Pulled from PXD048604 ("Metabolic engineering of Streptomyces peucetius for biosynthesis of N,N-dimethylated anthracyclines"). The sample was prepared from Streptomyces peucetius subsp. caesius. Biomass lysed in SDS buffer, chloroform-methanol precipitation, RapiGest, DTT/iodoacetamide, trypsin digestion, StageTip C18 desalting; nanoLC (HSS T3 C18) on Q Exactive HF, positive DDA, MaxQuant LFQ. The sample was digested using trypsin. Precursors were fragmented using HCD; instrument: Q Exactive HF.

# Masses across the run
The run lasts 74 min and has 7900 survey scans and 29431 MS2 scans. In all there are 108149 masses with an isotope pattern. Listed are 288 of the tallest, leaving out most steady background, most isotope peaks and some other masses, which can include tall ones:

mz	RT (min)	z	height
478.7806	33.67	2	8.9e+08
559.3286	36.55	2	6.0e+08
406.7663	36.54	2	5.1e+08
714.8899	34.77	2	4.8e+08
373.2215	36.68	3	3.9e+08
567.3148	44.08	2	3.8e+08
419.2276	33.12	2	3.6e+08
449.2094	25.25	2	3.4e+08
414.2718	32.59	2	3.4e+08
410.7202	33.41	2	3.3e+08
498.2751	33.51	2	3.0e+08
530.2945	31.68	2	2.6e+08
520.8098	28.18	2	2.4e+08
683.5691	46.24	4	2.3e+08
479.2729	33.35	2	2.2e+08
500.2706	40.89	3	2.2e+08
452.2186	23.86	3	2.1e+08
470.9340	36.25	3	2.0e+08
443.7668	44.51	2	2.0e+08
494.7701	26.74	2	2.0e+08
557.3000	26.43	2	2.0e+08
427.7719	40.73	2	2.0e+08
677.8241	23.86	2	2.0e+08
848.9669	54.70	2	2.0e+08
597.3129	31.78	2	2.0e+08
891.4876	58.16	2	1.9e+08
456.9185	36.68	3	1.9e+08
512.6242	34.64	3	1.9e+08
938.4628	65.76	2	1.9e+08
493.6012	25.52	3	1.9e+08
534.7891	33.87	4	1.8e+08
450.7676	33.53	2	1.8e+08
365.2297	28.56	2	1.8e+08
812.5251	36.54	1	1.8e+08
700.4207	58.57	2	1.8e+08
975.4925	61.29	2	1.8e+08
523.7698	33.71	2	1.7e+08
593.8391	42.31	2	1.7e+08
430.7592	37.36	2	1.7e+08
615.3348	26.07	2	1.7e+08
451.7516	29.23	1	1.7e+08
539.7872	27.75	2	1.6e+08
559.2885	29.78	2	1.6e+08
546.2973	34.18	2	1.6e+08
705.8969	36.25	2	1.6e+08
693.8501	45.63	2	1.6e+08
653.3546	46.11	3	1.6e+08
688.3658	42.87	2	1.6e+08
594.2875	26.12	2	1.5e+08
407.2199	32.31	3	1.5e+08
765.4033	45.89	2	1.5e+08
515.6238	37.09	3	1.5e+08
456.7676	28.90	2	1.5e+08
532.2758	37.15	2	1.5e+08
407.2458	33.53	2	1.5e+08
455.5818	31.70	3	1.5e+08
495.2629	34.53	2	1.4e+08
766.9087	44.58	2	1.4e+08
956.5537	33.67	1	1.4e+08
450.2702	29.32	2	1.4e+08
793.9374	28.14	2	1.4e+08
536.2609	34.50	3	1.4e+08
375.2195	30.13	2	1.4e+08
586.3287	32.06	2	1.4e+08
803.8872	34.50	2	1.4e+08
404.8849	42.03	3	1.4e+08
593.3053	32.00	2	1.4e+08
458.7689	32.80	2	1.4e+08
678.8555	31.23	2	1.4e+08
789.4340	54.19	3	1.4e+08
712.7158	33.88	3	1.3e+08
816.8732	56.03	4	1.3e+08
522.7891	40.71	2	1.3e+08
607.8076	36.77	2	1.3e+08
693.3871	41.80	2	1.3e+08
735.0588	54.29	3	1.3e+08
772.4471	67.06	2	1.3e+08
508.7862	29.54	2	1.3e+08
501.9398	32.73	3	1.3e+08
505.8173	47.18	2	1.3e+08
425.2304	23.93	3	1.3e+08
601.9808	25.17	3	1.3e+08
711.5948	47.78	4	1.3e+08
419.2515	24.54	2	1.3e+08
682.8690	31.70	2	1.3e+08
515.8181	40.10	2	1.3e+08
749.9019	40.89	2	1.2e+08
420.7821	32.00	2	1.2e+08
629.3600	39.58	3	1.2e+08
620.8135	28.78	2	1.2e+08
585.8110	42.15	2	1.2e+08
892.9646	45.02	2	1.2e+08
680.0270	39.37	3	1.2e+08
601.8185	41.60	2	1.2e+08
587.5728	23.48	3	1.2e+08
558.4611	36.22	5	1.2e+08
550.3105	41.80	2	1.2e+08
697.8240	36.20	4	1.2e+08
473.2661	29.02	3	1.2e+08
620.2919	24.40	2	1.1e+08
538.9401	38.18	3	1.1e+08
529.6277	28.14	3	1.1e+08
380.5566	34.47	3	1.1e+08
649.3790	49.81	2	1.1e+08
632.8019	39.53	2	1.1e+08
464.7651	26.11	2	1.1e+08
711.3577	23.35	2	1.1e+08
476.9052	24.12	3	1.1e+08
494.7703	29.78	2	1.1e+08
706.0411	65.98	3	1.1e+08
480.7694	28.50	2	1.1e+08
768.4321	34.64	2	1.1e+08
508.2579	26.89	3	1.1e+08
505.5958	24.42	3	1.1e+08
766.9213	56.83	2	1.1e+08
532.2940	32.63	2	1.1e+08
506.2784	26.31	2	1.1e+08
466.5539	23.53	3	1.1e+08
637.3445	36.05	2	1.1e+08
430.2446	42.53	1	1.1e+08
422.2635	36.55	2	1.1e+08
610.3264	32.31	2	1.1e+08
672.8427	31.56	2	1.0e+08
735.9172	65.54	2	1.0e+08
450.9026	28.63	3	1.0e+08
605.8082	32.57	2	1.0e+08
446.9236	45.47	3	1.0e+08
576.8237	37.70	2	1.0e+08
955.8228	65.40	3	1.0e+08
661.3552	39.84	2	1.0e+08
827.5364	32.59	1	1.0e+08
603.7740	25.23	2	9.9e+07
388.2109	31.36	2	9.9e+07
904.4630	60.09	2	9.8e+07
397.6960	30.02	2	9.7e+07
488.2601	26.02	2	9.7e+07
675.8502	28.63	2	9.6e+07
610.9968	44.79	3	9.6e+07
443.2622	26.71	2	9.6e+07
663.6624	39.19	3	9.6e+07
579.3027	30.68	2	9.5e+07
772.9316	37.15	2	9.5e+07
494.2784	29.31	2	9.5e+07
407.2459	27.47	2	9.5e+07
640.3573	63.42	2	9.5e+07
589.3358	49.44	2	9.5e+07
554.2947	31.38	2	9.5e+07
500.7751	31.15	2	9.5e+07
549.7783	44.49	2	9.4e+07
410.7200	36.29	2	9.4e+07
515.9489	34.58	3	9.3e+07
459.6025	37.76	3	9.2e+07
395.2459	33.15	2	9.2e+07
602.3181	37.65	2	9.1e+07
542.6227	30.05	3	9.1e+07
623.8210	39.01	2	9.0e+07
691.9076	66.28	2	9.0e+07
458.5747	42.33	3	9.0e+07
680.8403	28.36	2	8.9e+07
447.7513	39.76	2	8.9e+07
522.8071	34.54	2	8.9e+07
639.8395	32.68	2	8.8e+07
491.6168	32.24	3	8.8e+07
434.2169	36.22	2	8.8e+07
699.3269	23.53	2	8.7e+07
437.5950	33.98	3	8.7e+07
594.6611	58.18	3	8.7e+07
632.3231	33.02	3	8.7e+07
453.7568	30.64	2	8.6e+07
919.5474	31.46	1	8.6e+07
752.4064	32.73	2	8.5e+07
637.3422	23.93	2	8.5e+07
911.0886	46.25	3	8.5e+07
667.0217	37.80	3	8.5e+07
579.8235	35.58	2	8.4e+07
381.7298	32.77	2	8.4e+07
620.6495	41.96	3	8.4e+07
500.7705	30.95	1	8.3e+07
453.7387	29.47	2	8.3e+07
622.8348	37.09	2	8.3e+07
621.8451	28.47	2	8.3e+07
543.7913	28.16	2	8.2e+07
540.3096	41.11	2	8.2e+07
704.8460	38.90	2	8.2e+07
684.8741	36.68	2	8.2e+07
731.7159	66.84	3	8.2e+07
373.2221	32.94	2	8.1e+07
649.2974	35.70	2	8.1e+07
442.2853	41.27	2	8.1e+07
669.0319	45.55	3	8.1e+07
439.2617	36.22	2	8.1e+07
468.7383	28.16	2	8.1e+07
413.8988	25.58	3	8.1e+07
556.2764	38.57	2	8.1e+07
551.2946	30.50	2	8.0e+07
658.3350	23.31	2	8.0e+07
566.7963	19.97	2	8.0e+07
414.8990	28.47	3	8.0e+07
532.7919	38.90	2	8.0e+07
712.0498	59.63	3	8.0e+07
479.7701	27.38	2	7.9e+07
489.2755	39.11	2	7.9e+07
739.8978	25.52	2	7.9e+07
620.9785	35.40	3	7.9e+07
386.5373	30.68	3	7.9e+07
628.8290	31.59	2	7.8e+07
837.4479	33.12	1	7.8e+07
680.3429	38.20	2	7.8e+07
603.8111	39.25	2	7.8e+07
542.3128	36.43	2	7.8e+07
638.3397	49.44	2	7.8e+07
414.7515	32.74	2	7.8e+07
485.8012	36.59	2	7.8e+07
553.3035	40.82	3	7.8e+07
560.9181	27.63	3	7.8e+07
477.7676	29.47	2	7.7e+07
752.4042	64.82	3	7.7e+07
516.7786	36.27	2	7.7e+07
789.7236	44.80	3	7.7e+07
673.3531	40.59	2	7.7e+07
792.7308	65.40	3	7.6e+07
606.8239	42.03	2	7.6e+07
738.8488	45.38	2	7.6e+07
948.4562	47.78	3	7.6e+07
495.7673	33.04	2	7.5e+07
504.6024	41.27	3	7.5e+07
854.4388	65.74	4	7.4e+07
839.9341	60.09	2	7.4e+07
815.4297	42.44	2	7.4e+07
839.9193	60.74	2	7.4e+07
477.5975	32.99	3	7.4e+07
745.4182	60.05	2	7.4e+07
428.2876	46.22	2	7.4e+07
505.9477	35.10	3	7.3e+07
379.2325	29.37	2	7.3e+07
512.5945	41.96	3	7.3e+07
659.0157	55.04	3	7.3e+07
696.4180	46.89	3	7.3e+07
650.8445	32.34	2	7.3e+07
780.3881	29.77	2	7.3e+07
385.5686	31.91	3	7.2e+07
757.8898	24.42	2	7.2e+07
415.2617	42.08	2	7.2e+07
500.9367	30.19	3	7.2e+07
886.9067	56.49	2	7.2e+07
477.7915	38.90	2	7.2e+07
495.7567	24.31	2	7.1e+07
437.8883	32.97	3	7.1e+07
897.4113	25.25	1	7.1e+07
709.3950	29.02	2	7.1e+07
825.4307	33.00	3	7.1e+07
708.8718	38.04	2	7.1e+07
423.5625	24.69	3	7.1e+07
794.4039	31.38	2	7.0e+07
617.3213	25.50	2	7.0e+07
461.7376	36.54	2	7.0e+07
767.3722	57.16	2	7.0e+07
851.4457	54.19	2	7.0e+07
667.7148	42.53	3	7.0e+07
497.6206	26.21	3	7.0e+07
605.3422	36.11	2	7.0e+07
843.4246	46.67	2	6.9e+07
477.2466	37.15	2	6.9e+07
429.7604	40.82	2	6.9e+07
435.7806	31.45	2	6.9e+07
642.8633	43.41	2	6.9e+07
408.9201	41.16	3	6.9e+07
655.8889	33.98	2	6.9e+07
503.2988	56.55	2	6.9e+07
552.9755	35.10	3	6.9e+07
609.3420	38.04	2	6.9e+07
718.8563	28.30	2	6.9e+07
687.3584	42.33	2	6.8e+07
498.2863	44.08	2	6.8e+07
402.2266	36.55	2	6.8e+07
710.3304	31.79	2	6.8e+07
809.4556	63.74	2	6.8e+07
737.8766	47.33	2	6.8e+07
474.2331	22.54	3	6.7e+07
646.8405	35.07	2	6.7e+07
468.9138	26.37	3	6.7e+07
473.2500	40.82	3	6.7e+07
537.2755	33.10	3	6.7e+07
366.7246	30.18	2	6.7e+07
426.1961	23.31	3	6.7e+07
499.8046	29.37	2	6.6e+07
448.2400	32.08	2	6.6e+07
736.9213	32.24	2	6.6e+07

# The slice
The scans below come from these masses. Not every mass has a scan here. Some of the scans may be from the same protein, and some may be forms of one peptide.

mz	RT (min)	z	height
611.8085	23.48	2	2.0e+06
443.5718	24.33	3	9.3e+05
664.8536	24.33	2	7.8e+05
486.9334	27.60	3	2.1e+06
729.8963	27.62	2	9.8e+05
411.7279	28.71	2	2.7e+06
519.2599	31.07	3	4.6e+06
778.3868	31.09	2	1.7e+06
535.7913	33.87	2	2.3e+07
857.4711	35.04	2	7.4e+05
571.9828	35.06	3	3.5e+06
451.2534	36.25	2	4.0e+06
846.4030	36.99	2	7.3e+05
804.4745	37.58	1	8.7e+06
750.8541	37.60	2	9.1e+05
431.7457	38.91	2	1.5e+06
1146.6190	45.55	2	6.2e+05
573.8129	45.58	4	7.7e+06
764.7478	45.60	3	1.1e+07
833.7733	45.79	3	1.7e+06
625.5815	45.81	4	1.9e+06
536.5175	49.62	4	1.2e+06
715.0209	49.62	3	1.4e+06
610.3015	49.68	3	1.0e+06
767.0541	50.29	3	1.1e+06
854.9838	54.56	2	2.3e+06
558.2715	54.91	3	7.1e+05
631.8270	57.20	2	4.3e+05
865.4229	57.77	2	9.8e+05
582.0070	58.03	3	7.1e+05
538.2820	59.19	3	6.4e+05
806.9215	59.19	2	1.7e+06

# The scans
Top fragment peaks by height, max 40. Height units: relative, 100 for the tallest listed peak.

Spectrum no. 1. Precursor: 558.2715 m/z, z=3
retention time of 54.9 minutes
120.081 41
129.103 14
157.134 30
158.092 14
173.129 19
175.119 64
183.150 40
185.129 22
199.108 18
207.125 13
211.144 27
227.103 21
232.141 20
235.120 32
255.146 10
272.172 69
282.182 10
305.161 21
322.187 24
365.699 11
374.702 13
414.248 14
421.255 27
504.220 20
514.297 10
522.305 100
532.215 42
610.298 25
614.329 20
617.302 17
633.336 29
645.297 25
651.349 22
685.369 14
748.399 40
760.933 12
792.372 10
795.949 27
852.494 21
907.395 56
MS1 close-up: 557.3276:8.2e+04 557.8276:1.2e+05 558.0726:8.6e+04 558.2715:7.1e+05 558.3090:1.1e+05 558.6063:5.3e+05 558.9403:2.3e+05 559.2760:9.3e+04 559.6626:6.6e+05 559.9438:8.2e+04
Peptide: EGEPHLFDPETVFR - 0.90
Source protein: Glutamate synthase large subunit (gltB, A0ABY6I6H1)
Annotated peaks: imm(F) = 120.081, y1-NH3 = 158.092, y1 = 175.119, internal-EP-CO = 199.108, internal-PH-CO = 207.125, internal-EP = 227.103, internal-PH = 235.120, y2-NH3 = 305.161, y2 = 322.187, y6-H2O(2+) = 365.699, y6(2+) = 374.702, y3 = 421.255, y4 = 522.305, b5-H2O = 532.215, internal-PHLFD = 610.298, y5-H2O = 633.336, b6-H2O = 645.297, y5 = 651.349, y6 = 748.399, b7-H2O = 792.372, b8-H2O = 907.395

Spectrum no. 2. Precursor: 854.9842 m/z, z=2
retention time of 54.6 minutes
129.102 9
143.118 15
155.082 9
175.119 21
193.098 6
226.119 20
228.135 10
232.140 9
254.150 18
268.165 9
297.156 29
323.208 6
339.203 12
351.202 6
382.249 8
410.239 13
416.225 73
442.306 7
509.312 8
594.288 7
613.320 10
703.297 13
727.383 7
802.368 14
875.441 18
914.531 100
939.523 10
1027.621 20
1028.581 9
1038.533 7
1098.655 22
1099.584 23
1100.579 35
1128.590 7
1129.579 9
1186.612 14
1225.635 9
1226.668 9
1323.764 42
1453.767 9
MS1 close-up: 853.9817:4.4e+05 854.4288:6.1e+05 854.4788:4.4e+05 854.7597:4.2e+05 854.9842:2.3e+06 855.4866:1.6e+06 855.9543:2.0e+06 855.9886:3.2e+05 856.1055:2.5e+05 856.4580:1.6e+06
Peptide: GTLNPQAIPTTIVLDR - 0.90
Source protein: TlpA family protein disulfide reductase (OGH68_21000, A0ABY6ICW1)
Annotated peaks: y1 = 175.119, b3-H2O = 254.150, internal-PQA = 297.156, internal-PQAI = 410.239, b6-NH3 = 594.288, y8 = 914.531, y9 = 1027.621, y10 = 1098.655, y12 = 1323.764

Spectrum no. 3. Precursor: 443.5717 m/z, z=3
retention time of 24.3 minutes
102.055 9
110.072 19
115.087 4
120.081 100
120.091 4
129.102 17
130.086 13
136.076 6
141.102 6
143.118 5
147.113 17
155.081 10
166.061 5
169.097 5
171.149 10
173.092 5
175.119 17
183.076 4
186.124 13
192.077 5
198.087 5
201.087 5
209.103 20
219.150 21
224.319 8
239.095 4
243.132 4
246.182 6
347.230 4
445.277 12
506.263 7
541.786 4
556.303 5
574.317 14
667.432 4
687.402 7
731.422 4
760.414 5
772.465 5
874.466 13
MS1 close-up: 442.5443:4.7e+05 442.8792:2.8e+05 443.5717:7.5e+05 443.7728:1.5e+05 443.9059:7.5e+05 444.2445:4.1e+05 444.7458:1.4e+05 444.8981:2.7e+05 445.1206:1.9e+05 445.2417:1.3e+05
Peptide: FVAHNGEINTVK - 0.99
Source protein: Glutamate synthase large subunit (gltB, A0ABY6I6H1)
Annotated peaks: imm(E) = 102.055, imm(H) = 110.072, imm(F) = 120.081, y1-H2O = 129.102, y1-NH3 = 130.086, y1 = 147.113, internal-AH = 209.103, a2 = 219.150, internal-EI = 243.132, y2 = 246.182, y3 = 347.230, y9(2+) = 506.263, y10(2+) = 541.786, y7 = 760.414, y8 = 874.466

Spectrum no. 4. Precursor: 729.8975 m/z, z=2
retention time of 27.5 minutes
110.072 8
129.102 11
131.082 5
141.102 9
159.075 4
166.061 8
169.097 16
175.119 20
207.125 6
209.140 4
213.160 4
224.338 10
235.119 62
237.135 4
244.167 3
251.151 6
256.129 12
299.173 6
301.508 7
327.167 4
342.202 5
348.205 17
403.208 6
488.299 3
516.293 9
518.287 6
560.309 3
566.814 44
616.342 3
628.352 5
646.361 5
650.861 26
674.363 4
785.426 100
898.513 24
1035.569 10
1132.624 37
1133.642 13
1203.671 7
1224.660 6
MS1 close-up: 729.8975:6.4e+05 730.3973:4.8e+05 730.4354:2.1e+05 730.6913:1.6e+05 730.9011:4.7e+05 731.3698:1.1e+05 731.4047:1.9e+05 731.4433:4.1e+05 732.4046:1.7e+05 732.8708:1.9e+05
Peptide: SAPAPHLPQQSVAR - 0.99
Annotated peaks: imm(H) = 110.072, a2 = 131.082, internal-AP-CO = 141.102, b2 = 159.075, internal-AP = 169.097, y1 = 175.119, internal-PH-CO = 207.125, internal-PH = 235.119, internal-HL = 251.151, b3 = 256.129, a4 = 299.173, b4 = 327.167, internal-PHL = 348.205, internal-PAPH = 403.208, internal-PAPHL = 516.293, y9(2+) = 518.287, y5 = 560.309, y10(2+) = 566.814, y12(2+) = 650.861, b7 = 674.363, y7 = 785.426, y8 = 898.513, y9 = 1035.569, y10 = 1132.624, y11 = 1203.671

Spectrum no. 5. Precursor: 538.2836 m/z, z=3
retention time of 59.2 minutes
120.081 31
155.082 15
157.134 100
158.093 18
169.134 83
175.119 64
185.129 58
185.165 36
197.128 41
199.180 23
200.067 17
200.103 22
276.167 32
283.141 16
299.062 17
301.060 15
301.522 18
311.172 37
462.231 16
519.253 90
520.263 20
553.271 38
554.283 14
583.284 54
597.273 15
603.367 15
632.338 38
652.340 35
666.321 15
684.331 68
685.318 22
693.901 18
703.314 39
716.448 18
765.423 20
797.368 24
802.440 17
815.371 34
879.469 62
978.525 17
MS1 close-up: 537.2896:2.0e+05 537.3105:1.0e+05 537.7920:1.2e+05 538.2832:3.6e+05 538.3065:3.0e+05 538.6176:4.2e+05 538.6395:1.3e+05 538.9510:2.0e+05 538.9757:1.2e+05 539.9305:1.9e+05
Peptide: ALAGAITSLMTGTSYR - 0.90
Annotated peaks: a2 = 157.134, y1-NH3 = 158.093, y1 = 175.119, b2 = 185.129, internal-AGA = 200.103, y5-H2O(2+) = 283.141, y5 = 583.284, y6-H2O = 666.321, y6 = 684.331, y7-H2O = 797.368, y7 = 815.371

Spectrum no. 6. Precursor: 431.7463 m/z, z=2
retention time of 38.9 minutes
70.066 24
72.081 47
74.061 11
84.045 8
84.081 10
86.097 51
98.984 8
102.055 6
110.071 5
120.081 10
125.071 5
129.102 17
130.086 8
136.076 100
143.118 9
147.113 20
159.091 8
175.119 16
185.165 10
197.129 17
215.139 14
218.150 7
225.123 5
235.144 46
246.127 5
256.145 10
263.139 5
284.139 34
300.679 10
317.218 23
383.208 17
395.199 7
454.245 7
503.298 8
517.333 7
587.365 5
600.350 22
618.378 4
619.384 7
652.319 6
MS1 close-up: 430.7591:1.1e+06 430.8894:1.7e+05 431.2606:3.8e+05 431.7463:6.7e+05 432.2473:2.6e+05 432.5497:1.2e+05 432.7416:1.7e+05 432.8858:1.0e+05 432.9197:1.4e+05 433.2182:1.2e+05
Peptide: VYPWVAK - 0.98
Source protein: Glutamate synthase large subunit (gltB, A0ABY6I6H1)
Annotated peaks: imm(P) = 70.066, imm(V) = 72.081, imm(K-NH3) = 84.081, y1-H2O = 129.102, y1-NH3 = 130.086, imm(Y) = 136.076, y1 = 147.113, imm(W) = 159.091, y2 = 218.150, a2 = 235.144, internal-PW-CO = 256.145, b2 = 263.139, internal-PW = 284.139, y5(2+) = 300.679, y3 = 317.218, internal-PWV = 383.208, internal-PWVA = 454.245, y4 = 503.298, y5 = 600.350

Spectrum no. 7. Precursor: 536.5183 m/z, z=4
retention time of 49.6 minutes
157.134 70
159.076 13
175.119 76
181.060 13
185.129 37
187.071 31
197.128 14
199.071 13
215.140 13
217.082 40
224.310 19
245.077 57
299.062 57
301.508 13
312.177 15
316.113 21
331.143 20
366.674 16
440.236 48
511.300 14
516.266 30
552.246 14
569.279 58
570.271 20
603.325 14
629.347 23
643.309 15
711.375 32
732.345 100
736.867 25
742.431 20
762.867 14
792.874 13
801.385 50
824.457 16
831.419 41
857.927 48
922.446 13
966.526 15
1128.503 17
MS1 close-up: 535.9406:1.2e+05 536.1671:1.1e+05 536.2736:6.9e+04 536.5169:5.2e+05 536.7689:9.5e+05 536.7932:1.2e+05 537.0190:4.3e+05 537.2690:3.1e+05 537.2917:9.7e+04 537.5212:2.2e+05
Peptide: LADELEDRIEQVYEQHR - 0.99
Source protein: Phosphoglucosamine mutase (glmM, A0ABY6ID33)
Annotated peaks: a2 = 157.134, internal-AD-CO = 159.076, y1 = 175.119, b2 = 185.129, internal-AD = 187.071, internal-DE-CO = 217.082, internal-DE = 245.077, y2 = 312.177, internal-ADE = 316.113, y5(2+) = 366.674, y3 = 440.236, y4-NH3 = 552.246, y4 = 569.279, y5 = 732.345, y11(2+) = 736.867, y12-NH3(2+) = 792.874, y12(2+) = 801.385, y6 = 831.419, y13(2+) = 857.927, y14(2+) = 922.446

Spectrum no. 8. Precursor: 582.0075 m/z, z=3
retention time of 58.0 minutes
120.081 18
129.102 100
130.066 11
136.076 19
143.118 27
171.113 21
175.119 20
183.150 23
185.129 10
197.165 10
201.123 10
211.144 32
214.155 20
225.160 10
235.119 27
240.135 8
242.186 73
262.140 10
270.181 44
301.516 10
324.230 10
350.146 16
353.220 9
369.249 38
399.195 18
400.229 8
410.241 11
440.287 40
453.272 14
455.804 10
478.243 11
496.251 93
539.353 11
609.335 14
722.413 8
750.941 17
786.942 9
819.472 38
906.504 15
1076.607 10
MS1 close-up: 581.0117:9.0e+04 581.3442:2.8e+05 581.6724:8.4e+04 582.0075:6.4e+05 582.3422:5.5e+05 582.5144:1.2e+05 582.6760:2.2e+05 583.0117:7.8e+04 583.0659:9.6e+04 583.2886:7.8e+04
Peptide: not identified

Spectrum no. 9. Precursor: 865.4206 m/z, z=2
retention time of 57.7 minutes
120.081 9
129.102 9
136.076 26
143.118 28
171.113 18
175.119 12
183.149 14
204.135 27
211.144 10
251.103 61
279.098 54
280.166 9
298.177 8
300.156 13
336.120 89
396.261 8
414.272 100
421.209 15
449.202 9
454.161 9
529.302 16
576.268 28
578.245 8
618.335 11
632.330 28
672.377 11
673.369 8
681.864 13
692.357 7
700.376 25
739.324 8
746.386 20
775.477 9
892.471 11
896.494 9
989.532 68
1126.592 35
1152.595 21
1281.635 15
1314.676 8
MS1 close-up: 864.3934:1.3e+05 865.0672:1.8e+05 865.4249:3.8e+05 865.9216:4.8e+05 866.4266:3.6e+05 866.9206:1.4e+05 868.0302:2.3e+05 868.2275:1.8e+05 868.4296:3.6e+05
Peptide: DYGIEYPSLYDPIGK - 0.99
Source protein: TlpA family protein disulfide reductase (OGH68_21000, A0ABY6ICW1)
Annotated peaks: y1-H2O = 129.102, imm(Y) = 136.076, internal-GI-CO = 143.118, internal-GI = 171.113, internal-PI-CO = 183.149, y2 = 204.135, internal-PI = 211.144, a2 = 251.103, b2 = 279.098, internal-PSL-H2O = 280.166, internal-PSL = 298.177, internal-GIE = 300.156, b3 = 336.120, y4-H2O = 396.261, y4 = 414.272, a4 = 421.209, b4 = 449.202, y5 = 529.302, internal-PSLYD = 576.268, b5 = 578.245, y6 = 692.357, y8 = 892.471, y9 = 989.532, y10 = 1152.595, y11 = 1281.635

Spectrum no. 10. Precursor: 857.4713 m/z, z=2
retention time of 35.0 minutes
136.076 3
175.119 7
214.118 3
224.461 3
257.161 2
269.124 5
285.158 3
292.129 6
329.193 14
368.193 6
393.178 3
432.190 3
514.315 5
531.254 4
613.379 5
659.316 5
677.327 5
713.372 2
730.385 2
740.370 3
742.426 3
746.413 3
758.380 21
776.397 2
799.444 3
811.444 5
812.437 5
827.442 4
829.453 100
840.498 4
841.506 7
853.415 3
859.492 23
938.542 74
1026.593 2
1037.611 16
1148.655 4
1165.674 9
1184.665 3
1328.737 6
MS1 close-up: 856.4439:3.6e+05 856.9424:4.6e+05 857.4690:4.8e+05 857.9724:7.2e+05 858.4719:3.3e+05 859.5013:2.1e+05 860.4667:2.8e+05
Peptide: VGGATYQVPVEVK(+57.02)PGR - 0.90
Annotated peaks: imm(Y) = 136.076, y1 = 175.119, b3 = 214.118, a4 = 257.161, b4 = 285.158, internal-YQ = 292.129, y3 = 329.193, b5-H2O = 368.193, internal-TYQ = 393.178, y4 = 514.315, b6-H2O = 531.254, y5 = 613.379, b7-H2O = 659.316, b7 = 677.327, y6 = 742.426, b8-H2O = 758.380, b8 = 776.397, y7 = 841.506, y8 = 938.542, y9 = 1037.611, y10-NH3 = 1148.655, y10 = 1165.674, y11 = 1328.737

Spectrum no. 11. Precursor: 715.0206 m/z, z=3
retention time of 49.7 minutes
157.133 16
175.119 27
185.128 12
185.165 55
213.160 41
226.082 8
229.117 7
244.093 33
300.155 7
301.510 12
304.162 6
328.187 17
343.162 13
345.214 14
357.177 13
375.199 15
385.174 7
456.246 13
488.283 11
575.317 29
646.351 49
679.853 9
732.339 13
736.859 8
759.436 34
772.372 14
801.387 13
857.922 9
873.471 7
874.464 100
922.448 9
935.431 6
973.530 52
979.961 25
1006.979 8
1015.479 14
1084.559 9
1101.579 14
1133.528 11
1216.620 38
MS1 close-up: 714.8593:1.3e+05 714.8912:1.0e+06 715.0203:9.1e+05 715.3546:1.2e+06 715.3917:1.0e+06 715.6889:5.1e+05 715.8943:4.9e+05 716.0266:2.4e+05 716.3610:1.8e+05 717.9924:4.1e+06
Same neutral mass as scan 7, in a different charge state and at about the same time. Shared peaks include scan 7's b2, y1, y5, y11(2+), y12(2+), y13(2+) and y14(2+).
Peptide: LADELEDRIEQVYEQHR - 0.99
Source protein: Phosphoglucosamine mutase (glmM, A0ABY6ID33)
Annotated peaks: a2 = 157.133, y1 = 175.119, b2 = 185.128, b3 = 300.155, internal-EQV = 357.177, y5 = 732.339, y11(2+) = 736.859, y12(2+) = 801.387, y13(2+) = 857.922, y14(2+) = 922.448, y15(2+) = 979.961, y16-NH3(2+) = 1006.979, y16(2+) = 1015.479
Another precursor seems to contribute: VLDQVDLASIAER, charge 2, m/z 714.89; its peaks: b2 = 213.160, y2 = 304.162, b3 = 328.187, y3 = 375.199, b4 = 456.246, y4 = 488.283, y5 = 575.317, y6 = 646.351, y7 = 759.436, y8 = 874.464, y9 = 973.530, y11 = 1216.620

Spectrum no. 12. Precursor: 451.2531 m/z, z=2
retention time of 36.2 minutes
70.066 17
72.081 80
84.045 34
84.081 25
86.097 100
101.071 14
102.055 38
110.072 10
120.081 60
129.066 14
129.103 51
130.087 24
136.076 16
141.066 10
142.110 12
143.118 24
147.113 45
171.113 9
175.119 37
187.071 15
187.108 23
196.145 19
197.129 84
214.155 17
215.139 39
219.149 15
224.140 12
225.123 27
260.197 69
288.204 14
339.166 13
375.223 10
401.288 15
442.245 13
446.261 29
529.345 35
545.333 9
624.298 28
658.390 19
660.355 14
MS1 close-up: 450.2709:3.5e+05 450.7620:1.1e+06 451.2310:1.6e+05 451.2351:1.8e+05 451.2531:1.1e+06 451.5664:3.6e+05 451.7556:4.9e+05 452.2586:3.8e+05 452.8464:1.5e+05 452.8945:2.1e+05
Peptide: QLDVADLK - 0.99
Source protein: TlpA family protein disulfide reductase (OGH68_21000, A0ABY6ICW1)
Annotated peaks: imm(V) = 72.081, imm(Q-NH3) = 84.045, imm(K-NH3) = 84.081, imm(L/I) = 86.097, a1 = 101.071, y1-H2O = 129.103, y1-NH3 = 130.087, internal-VA-CO = 143.118, y1 = 147.113, internal-VA = 171.113, internal-AD = 187.071, a2 = 214.155, b2-H2O = 224.140, b2-NH3 = 225.123, y2 = 260.197, b3-H2O = 339.166, y3 = 375.223, parent-H2O(2+) = 442.245, y4 = 446.261, y5 = 545.333, b6-H2O = 624.298, y6 = 660.355

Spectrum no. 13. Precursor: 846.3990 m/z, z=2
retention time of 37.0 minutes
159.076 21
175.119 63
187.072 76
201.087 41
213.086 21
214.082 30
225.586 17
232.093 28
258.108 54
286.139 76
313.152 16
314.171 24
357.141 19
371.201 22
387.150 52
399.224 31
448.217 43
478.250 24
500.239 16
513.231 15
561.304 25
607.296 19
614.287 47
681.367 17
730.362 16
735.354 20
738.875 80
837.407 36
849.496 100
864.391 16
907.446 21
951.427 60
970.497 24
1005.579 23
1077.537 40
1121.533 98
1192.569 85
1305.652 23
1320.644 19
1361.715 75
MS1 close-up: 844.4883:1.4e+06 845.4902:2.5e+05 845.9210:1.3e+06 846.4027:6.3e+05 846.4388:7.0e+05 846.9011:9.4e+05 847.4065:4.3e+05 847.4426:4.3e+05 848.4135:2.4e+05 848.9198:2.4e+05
Peptide: DAAELAGLSEQETTEK - 0.90
Source protein: Glutamate synthase large subunit (gltB, A0ABY6I6H1)
Annotated peaks: a2 = 159.076, b2 = 187.072, b3 = 258.108, internal-AEL = 314.171, b4 = 387.150, y4 = 478.250, b5 = 500.239, y5 = 607.296, y6 = 735.354, parent-H2O(2+) = 837.407, y7 = 864.391, y8 = 951.427, y10 = 1121.533, y11 = 1192.569, y12 = 1305.652

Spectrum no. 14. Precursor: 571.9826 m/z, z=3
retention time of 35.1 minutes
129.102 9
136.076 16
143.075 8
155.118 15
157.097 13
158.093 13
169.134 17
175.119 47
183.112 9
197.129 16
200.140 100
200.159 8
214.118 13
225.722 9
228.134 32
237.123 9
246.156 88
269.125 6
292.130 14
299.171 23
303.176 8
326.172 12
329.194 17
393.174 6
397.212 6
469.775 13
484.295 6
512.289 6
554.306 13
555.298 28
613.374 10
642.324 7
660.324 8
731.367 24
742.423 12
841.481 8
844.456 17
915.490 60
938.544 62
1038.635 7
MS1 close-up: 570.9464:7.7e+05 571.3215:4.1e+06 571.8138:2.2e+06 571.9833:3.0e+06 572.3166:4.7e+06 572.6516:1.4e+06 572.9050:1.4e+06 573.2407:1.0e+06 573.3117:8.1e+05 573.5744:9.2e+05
The same neutral mass as scan 10, at another charge and at about the same time. Shared peaks include that scan's b3, y1, y3, y5, y6 and y8.
Peptide: VGGATYQVPVEVK(+57.02)PGR - 0.70
Annotated peaks: a2 = 129.102, imm(Y) = 136.076, b2 = 157.097, y1-NH3 = 158.093, y1 = 175.119, b3 = 214.118, internal-PVE = 326.172, y3 = 329.194, internal-TYQ = 393.174, y8(2+) = 469.775, y5 = 613.374, y6 = 742.423, y8 = 938.544

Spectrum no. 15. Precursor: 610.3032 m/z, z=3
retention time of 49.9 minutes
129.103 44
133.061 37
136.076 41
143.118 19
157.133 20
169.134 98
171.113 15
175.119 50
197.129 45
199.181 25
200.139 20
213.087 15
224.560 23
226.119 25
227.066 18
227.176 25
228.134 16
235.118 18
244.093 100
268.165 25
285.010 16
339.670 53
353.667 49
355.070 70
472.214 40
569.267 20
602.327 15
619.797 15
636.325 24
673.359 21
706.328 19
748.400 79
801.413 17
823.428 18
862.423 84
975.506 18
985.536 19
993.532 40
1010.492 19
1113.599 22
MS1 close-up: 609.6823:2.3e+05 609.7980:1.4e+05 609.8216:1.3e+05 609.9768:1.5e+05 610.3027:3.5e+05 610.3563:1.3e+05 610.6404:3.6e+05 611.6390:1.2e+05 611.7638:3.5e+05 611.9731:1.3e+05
Peptide: REGEPHLFDPETVFR - 0.85
Source protein: Glutamate synthase large subunit (gltB, A0ABY6I6H1)
Annotated peaks: y1 = 175.119, b6(2+) = 353.667, b4 = 472.214, b5 = 569.267, b6 = 706.328, y6 = 748.400, y8 = 1010.492

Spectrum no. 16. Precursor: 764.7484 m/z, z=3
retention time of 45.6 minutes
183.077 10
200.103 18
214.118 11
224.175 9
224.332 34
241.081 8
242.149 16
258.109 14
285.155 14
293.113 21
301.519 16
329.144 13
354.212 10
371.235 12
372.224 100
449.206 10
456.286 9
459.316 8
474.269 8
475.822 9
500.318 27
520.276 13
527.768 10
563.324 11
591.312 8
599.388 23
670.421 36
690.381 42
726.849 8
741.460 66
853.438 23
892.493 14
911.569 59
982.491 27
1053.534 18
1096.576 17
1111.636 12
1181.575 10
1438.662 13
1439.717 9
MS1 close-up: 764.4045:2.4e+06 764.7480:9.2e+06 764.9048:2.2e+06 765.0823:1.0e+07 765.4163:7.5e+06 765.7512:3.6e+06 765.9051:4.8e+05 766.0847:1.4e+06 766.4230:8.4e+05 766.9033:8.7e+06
Peptide: KIYDAVYEAQEAGIAAVKPGAK - 0.99
Annotated peaks: internal-AQ = 200.103, b2-H2O = 224.175, y5-NH3(2+) = 242.149, internal-QE = 258.109, internal-YE = 293.113, internal-EAQ = 329.144, y4-H2O = 354.212, y8(2+) = 371.235, y4 = 372.224, internal-YDAV = 449.206, y10(2+) = 456.286, y5 = 500.318, b4 = 520.276, b5 = 591.312, y6 = 599.388, y7 = 670.421, b6 = 690.381, y8 = 741.460, b7 = 853.438, y10 = 911.569, b8 = 982.491, b9 = 1053.534, y12 = 1111.636, b10 = 1181.575, b13 = 1438.662

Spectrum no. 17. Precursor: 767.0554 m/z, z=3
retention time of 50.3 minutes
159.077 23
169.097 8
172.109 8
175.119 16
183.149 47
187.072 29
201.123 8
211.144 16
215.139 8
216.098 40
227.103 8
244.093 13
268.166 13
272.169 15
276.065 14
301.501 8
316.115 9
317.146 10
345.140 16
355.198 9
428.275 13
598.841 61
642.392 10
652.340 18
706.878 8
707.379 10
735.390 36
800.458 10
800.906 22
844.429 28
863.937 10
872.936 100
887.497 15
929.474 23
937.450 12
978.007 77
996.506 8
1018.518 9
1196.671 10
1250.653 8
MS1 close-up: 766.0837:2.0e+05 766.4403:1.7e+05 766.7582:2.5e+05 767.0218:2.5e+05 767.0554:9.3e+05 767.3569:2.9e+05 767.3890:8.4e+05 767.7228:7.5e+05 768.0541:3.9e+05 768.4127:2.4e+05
Peptide: TGGEPLGSMGTDSPIAALSERPR - 0.99
Source protein: Glutamate synthase large subunit (gltB, A0ABY6I6H1)
Annotated peaks: b2 = 159.077, y1 = 175.119, internal-PL-CO = 183.149, internal-GE = 187.072, internal-LS = 201.123, internal-PL = 211.144, b3 = 216.098, internal-EP = 227.103, internal-GGE = 244.093, internal-PLG = 268.166, y2 = 272.169, a4 = 317.146, b4 = 345.140, internal-PLGS = 355.198, y3 = 428.275, y11(2+) = 598.841, y13(2+) = 706.878, y13(2+) M+1 = 707.379, y14(2+) = 735.390, y15(2+) = 800.906, y16(2+) = 844.429, y17-H2O(2+) = 863.937, y17(2+) = 872.936, y18(2+) = 929.474, y19(2+) = 978.007, y11 = 1196.671

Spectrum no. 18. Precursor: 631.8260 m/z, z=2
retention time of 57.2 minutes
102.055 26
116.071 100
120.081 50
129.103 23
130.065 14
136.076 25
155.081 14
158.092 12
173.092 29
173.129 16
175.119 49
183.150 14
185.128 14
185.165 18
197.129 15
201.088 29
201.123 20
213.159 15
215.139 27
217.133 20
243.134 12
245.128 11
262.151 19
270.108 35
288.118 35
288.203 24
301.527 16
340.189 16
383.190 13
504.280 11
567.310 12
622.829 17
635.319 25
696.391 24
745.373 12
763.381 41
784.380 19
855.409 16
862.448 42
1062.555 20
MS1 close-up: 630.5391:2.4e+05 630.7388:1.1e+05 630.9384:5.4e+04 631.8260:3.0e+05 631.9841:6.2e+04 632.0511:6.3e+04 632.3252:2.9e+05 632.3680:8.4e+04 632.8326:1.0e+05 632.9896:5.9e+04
Peptide: AESLVQMLESR - 0.99
Annotated peaks: imm(E) = 102.055, y1-NH3 = 158.092, a2 = 173.092, internal-SL-CO = 173.129, y1 = 175.119, internal-LV-CO = 185.165, b2 = 201.088, internal-SL = 201.123, internal-LV = 213.159, internal-LE-CO = 215.139, internal-LE = 243.134, y2-NH3 = 245.128, y2 = 262.151, b3-H2O = 270.108, b3 = 288.118, b4-H2O = 383.190, y4 = 504.280, parent-H2O(2+) = 622.829, y5 = 635.319, y6-H2O = 745.373, y6 = 763.381, y7 = 862.448, y9 = 1062.555

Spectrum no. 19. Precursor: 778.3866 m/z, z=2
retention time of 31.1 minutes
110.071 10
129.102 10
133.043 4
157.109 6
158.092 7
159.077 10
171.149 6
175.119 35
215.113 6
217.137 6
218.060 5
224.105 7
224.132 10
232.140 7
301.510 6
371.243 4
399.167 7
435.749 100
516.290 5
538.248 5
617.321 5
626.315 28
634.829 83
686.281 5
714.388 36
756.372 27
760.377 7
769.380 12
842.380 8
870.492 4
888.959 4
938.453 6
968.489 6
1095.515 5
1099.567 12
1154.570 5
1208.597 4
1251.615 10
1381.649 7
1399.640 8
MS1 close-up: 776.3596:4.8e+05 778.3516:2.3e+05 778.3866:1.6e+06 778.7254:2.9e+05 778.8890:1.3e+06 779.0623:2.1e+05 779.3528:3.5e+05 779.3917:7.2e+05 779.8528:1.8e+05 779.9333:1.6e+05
Peptide: TGEPWDRPTGAGVGR - 0.99
Source protein: Phosphoglucosamine mutase (glmM, A0ABY6ID33)
Annotated peaks: y1-H2O = 157.109, y1-NH3 = 158.092, b2 = 159.077, y1 = 175.119, y2-NH3 = 215.113, y2 = 232.140, internal-PWD = 399.167, y9(2+) = 435.749, y6 = 516.290, y12-NH3(2+) = 626.315, y12(2+) = 634.829, b6 = 686.281, y8 = 714.388, parent-H2O(2+) = 769.380, b7 = 842.380, y9 = 870.492, y10-NH3 = 968.489, y11-NH3 = 1154.570, y12-NH3 = 1251.615, b14 = 1381.649

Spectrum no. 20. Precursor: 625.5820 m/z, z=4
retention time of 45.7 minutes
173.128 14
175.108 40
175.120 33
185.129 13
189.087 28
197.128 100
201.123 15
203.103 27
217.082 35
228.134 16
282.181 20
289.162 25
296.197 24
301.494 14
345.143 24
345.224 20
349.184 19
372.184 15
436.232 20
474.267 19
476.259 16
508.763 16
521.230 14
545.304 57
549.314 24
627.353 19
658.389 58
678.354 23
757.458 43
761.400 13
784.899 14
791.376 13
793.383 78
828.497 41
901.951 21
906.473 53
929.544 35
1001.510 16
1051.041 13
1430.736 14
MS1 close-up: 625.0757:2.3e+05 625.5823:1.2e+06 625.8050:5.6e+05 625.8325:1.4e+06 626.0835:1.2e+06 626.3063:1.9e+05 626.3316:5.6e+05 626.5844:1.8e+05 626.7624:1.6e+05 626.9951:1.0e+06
Peptide: TTPVVSIAYHSGYGHTAVIAEAVR - 0.99
Annotated peaks: a2 = 175.108, y1 = 175.120, b2 = 203.103, internal-PVV = 296.197, y3 = 345.224, y4 = 474.267, y5 = 545.304, y6 = 658.389, y7 = 757.458, y8 = 828.497, y9 = 929.544, y19(2+) = 1001.510, y20(2+) = 1051.041, y14 = 1430.736

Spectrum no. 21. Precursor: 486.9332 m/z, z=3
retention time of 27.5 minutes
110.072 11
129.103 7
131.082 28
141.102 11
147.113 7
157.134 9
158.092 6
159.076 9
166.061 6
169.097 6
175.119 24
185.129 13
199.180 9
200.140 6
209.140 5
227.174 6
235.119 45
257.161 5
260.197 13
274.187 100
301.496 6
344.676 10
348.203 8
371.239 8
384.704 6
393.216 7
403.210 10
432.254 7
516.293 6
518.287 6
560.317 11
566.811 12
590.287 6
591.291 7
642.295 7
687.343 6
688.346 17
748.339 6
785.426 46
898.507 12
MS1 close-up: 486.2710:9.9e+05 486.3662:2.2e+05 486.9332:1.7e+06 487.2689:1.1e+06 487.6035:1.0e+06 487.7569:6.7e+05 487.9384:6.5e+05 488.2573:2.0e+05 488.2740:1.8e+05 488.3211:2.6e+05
The same neutral mass as scan 4, at another charge and at about the same time. Shared peaks include that scan's b2, y1, y5, y7, y8, y9(2+) and y10(2+).
Peptide: SAPAPHLPQQSVAR - 0.99
Annotated peaks: imm(H) = 110.072, a2 = 131.082, y1-NH3 = 158.092, b2 = 159.076, y1 = 175.119, internal-PHL = 348.203, y7-NH3(2+) = 384.704, y7(2+) = 393.216, internal-PAPH = 403.210, y4 = 432.254, internal-PAPHL = 516.293, y9(2+) = 518.287, y5 = 560.317, y10(2+) = 566.811, y7 = 785.426, y8 = 898.507

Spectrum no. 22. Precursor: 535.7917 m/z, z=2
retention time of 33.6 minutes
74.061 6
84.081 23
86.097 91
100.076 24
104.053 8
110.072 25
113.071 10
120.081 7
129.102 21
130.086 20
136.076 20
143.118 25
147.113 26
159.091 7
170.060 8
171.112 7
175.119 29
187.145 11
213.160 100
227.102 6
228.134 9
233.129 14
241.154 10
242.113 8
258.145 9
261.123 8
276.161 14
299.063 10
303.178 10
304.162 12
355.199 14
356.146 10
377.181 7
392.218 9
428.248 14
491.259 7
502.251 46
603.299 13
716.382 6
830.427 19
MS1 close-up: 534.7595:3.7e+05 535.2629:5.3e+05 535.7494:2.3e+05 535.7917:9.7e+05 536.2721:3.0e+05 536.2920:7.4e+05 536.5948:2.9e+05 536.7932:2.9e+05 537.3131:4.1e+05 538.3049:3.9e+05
Peptide: unassigned

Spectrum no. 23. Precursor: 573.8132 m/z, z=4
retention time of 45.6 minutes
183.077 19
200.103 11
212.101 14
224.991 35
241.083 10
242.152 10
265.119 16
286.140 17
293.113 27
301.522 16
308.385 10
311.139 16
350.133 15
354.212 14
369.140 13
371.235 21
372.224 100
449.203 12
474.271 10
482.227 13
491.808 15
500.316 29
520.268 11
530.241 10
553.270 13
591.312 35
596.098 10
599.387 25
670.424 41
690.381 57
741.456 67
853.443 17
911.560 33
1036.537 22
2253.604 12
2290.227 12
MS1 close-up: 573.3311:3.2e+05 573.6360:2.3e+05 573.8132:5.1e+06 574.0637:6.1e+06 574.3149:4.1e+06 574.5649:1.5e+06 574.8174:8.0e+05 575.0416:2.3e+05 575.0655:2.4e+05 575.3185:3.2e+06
Same neutral mass as scan 16, at another charge and at about the same time. The peaks in common include that scan's b7, y4, y5, y6, y7, y8, y8(2+) and y10.
Peptide: KIYDAVYEAQEAGIAAVKPGAK - 0.99
Annotated peaks: internal-AQ = 200.103, y5-NH3(2+) = 242.152, internal-YE-CO = 265.119, internal-DAV = 286.140, internal-YE = 293.113, internal-YDA = 350.133, y4-H2O = 354.212, y8(2+) = 371.235, y4 = 372.224, internal-YDAV = 449.203, y11(2+) = 491.808, y5 = 500.316, b5 = 591.312, y6 = 599.387, y7 = 670.424, b6 = 690.381, y8 = 741.456, b7 = 853.443, y10 = 911.560

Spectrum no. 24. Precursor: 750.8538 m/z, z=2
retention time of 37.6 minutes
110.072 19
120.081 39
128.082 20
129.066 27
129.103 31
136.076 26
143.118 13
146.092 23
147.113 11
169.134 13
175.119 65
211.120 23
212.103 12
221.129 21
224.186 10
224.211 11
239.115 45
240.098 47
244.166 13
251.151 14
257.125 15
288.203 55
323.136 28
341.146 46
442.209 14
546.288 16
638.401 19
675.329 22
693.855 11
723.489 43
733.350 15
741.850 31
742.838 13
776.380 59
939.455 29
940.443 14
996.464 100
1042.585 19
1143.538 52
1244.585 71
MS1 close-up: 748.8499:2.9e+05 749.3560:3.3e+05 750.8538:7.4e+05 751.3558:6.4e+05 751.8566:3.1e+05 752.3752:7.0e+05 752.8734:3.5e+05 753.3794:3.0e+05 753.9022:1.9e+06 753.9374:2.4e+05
Peptide: QQTFGYTEEELR - 0.99
Source protein: Glutamate synthase large subunit (gltB, A0ABY6I6H1)
Annotated peaks: imm(F) = 120.081, imm(Y) = 136.076, y1 = 175.119, b2-H2O = 239.115, b2-NH3 = 240.098, b2 = 257.125, y2 = 288.203, b3-NH3 = 341.146, y4 = 546.288, y5 = 675.329, parent-H2O(2+) = 741.850, y6 = 776.380, y7 = 939.455, y8 = 996.464, y9 = 1143.538, y10 = 1244.585

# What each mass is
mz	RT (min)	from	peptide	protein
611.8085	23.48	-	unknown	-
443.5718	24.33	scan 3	FVAHNGEINTVK	gltB
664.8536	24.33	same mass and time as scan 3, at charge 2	FVAHNGEINTVK	gltB
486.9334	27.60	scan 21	SAPAPHLPQQSVAR	-
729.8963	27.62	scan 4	SAPAPHLPQQSVAR	-
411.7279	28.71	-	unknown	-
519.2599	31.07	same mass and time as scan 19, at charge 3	TGEPWDRPTGAGVGR	glmM
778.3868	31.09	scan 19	TGEPWDRPTGAGVGR	glmM
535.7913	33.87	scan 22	unknown	-
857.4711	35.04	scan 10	VGGATYQVPVEVK(+57.02)PGR	-
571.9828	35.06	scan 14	VGGATYQVPVEVK(+57.02)PGR (uncertain)	-
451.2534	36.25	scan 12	QLDVADLK	TlpA family protein disulfide reductase (A0ABY6ICW1)
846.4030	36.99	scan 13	DAAELAGLSEQETTEK	gltB
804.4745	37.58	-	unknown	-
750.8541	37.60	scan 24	QQTFGYTEEELR	gltB
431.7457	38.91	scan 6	VYPWVAK	gltB
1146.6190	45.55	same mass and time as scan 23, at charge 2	KIYDAVYEAQEAGIAAVKPGAK	-
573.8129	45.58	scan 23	KIYDAVYEAQEAGIAAVKPGAK	-
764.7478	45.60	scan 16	KIYDAVYEAQEAGIAAVKPGAK	-
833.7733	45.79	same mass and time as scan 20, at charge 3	TTPVVSIAYHSGYGHTAVIAEAVR	-
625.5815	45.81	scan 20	TTPVVSIAYHSGYGHTAVIAEAVR	-
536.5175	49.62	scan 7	LADELEDRIEQVYEQHR	glmM
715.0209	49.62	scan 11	LADELEDRIEQVYEQHR	glmM
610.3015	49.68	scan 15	REGEPHLFDPETVFR	gltB
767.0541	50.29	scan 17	TGGEPLGSMGTDSPIAALSERPR	gltB
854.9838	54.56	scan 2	GTLNPQAIPTTIVLDR	TlpA family protein disulfide reductase (A0ABY6ICW1)
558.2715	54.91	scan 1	EGEPHLFDPETVFR	gltB
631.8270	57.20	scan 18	AESLVQMLESR	-
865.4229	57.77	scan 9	DYGIEYPSLYDPIGK	TlpA family protein disulfide reductase (A0ABY6ICW1)
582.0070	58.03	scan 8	unknown	-
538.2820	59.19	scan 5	ALAGAITSLMTGTSYR	-
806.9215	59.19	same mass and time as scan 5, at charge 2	ALAGAITSLMTGTSYR	-

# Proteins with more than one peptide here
- Scans 1, 3, 6, 13, 15, 17 and 24: 7 peptides of Glutamate synthase large subunit (gltB, A0ABY6I6H1). These scans cover residues 244-255, 467-478, 487-509, 811-825, 975-981 and 1500-1515 of its 1523 residues.
- Scans 2, 9 and 12: 3 peptides of TlpA family protein disulfide reductase (OGH68_21000, A0ABY6ICW1). These scans cover residues 70-77, 133-147 and 156-171 of its 199 residues.
- Scans 7, 11 and 19: 2 peptides of Phosphoglucosamine mutase (glmM, A0ABY6ID33). These scans cover residues 123-154 of its 452 residues.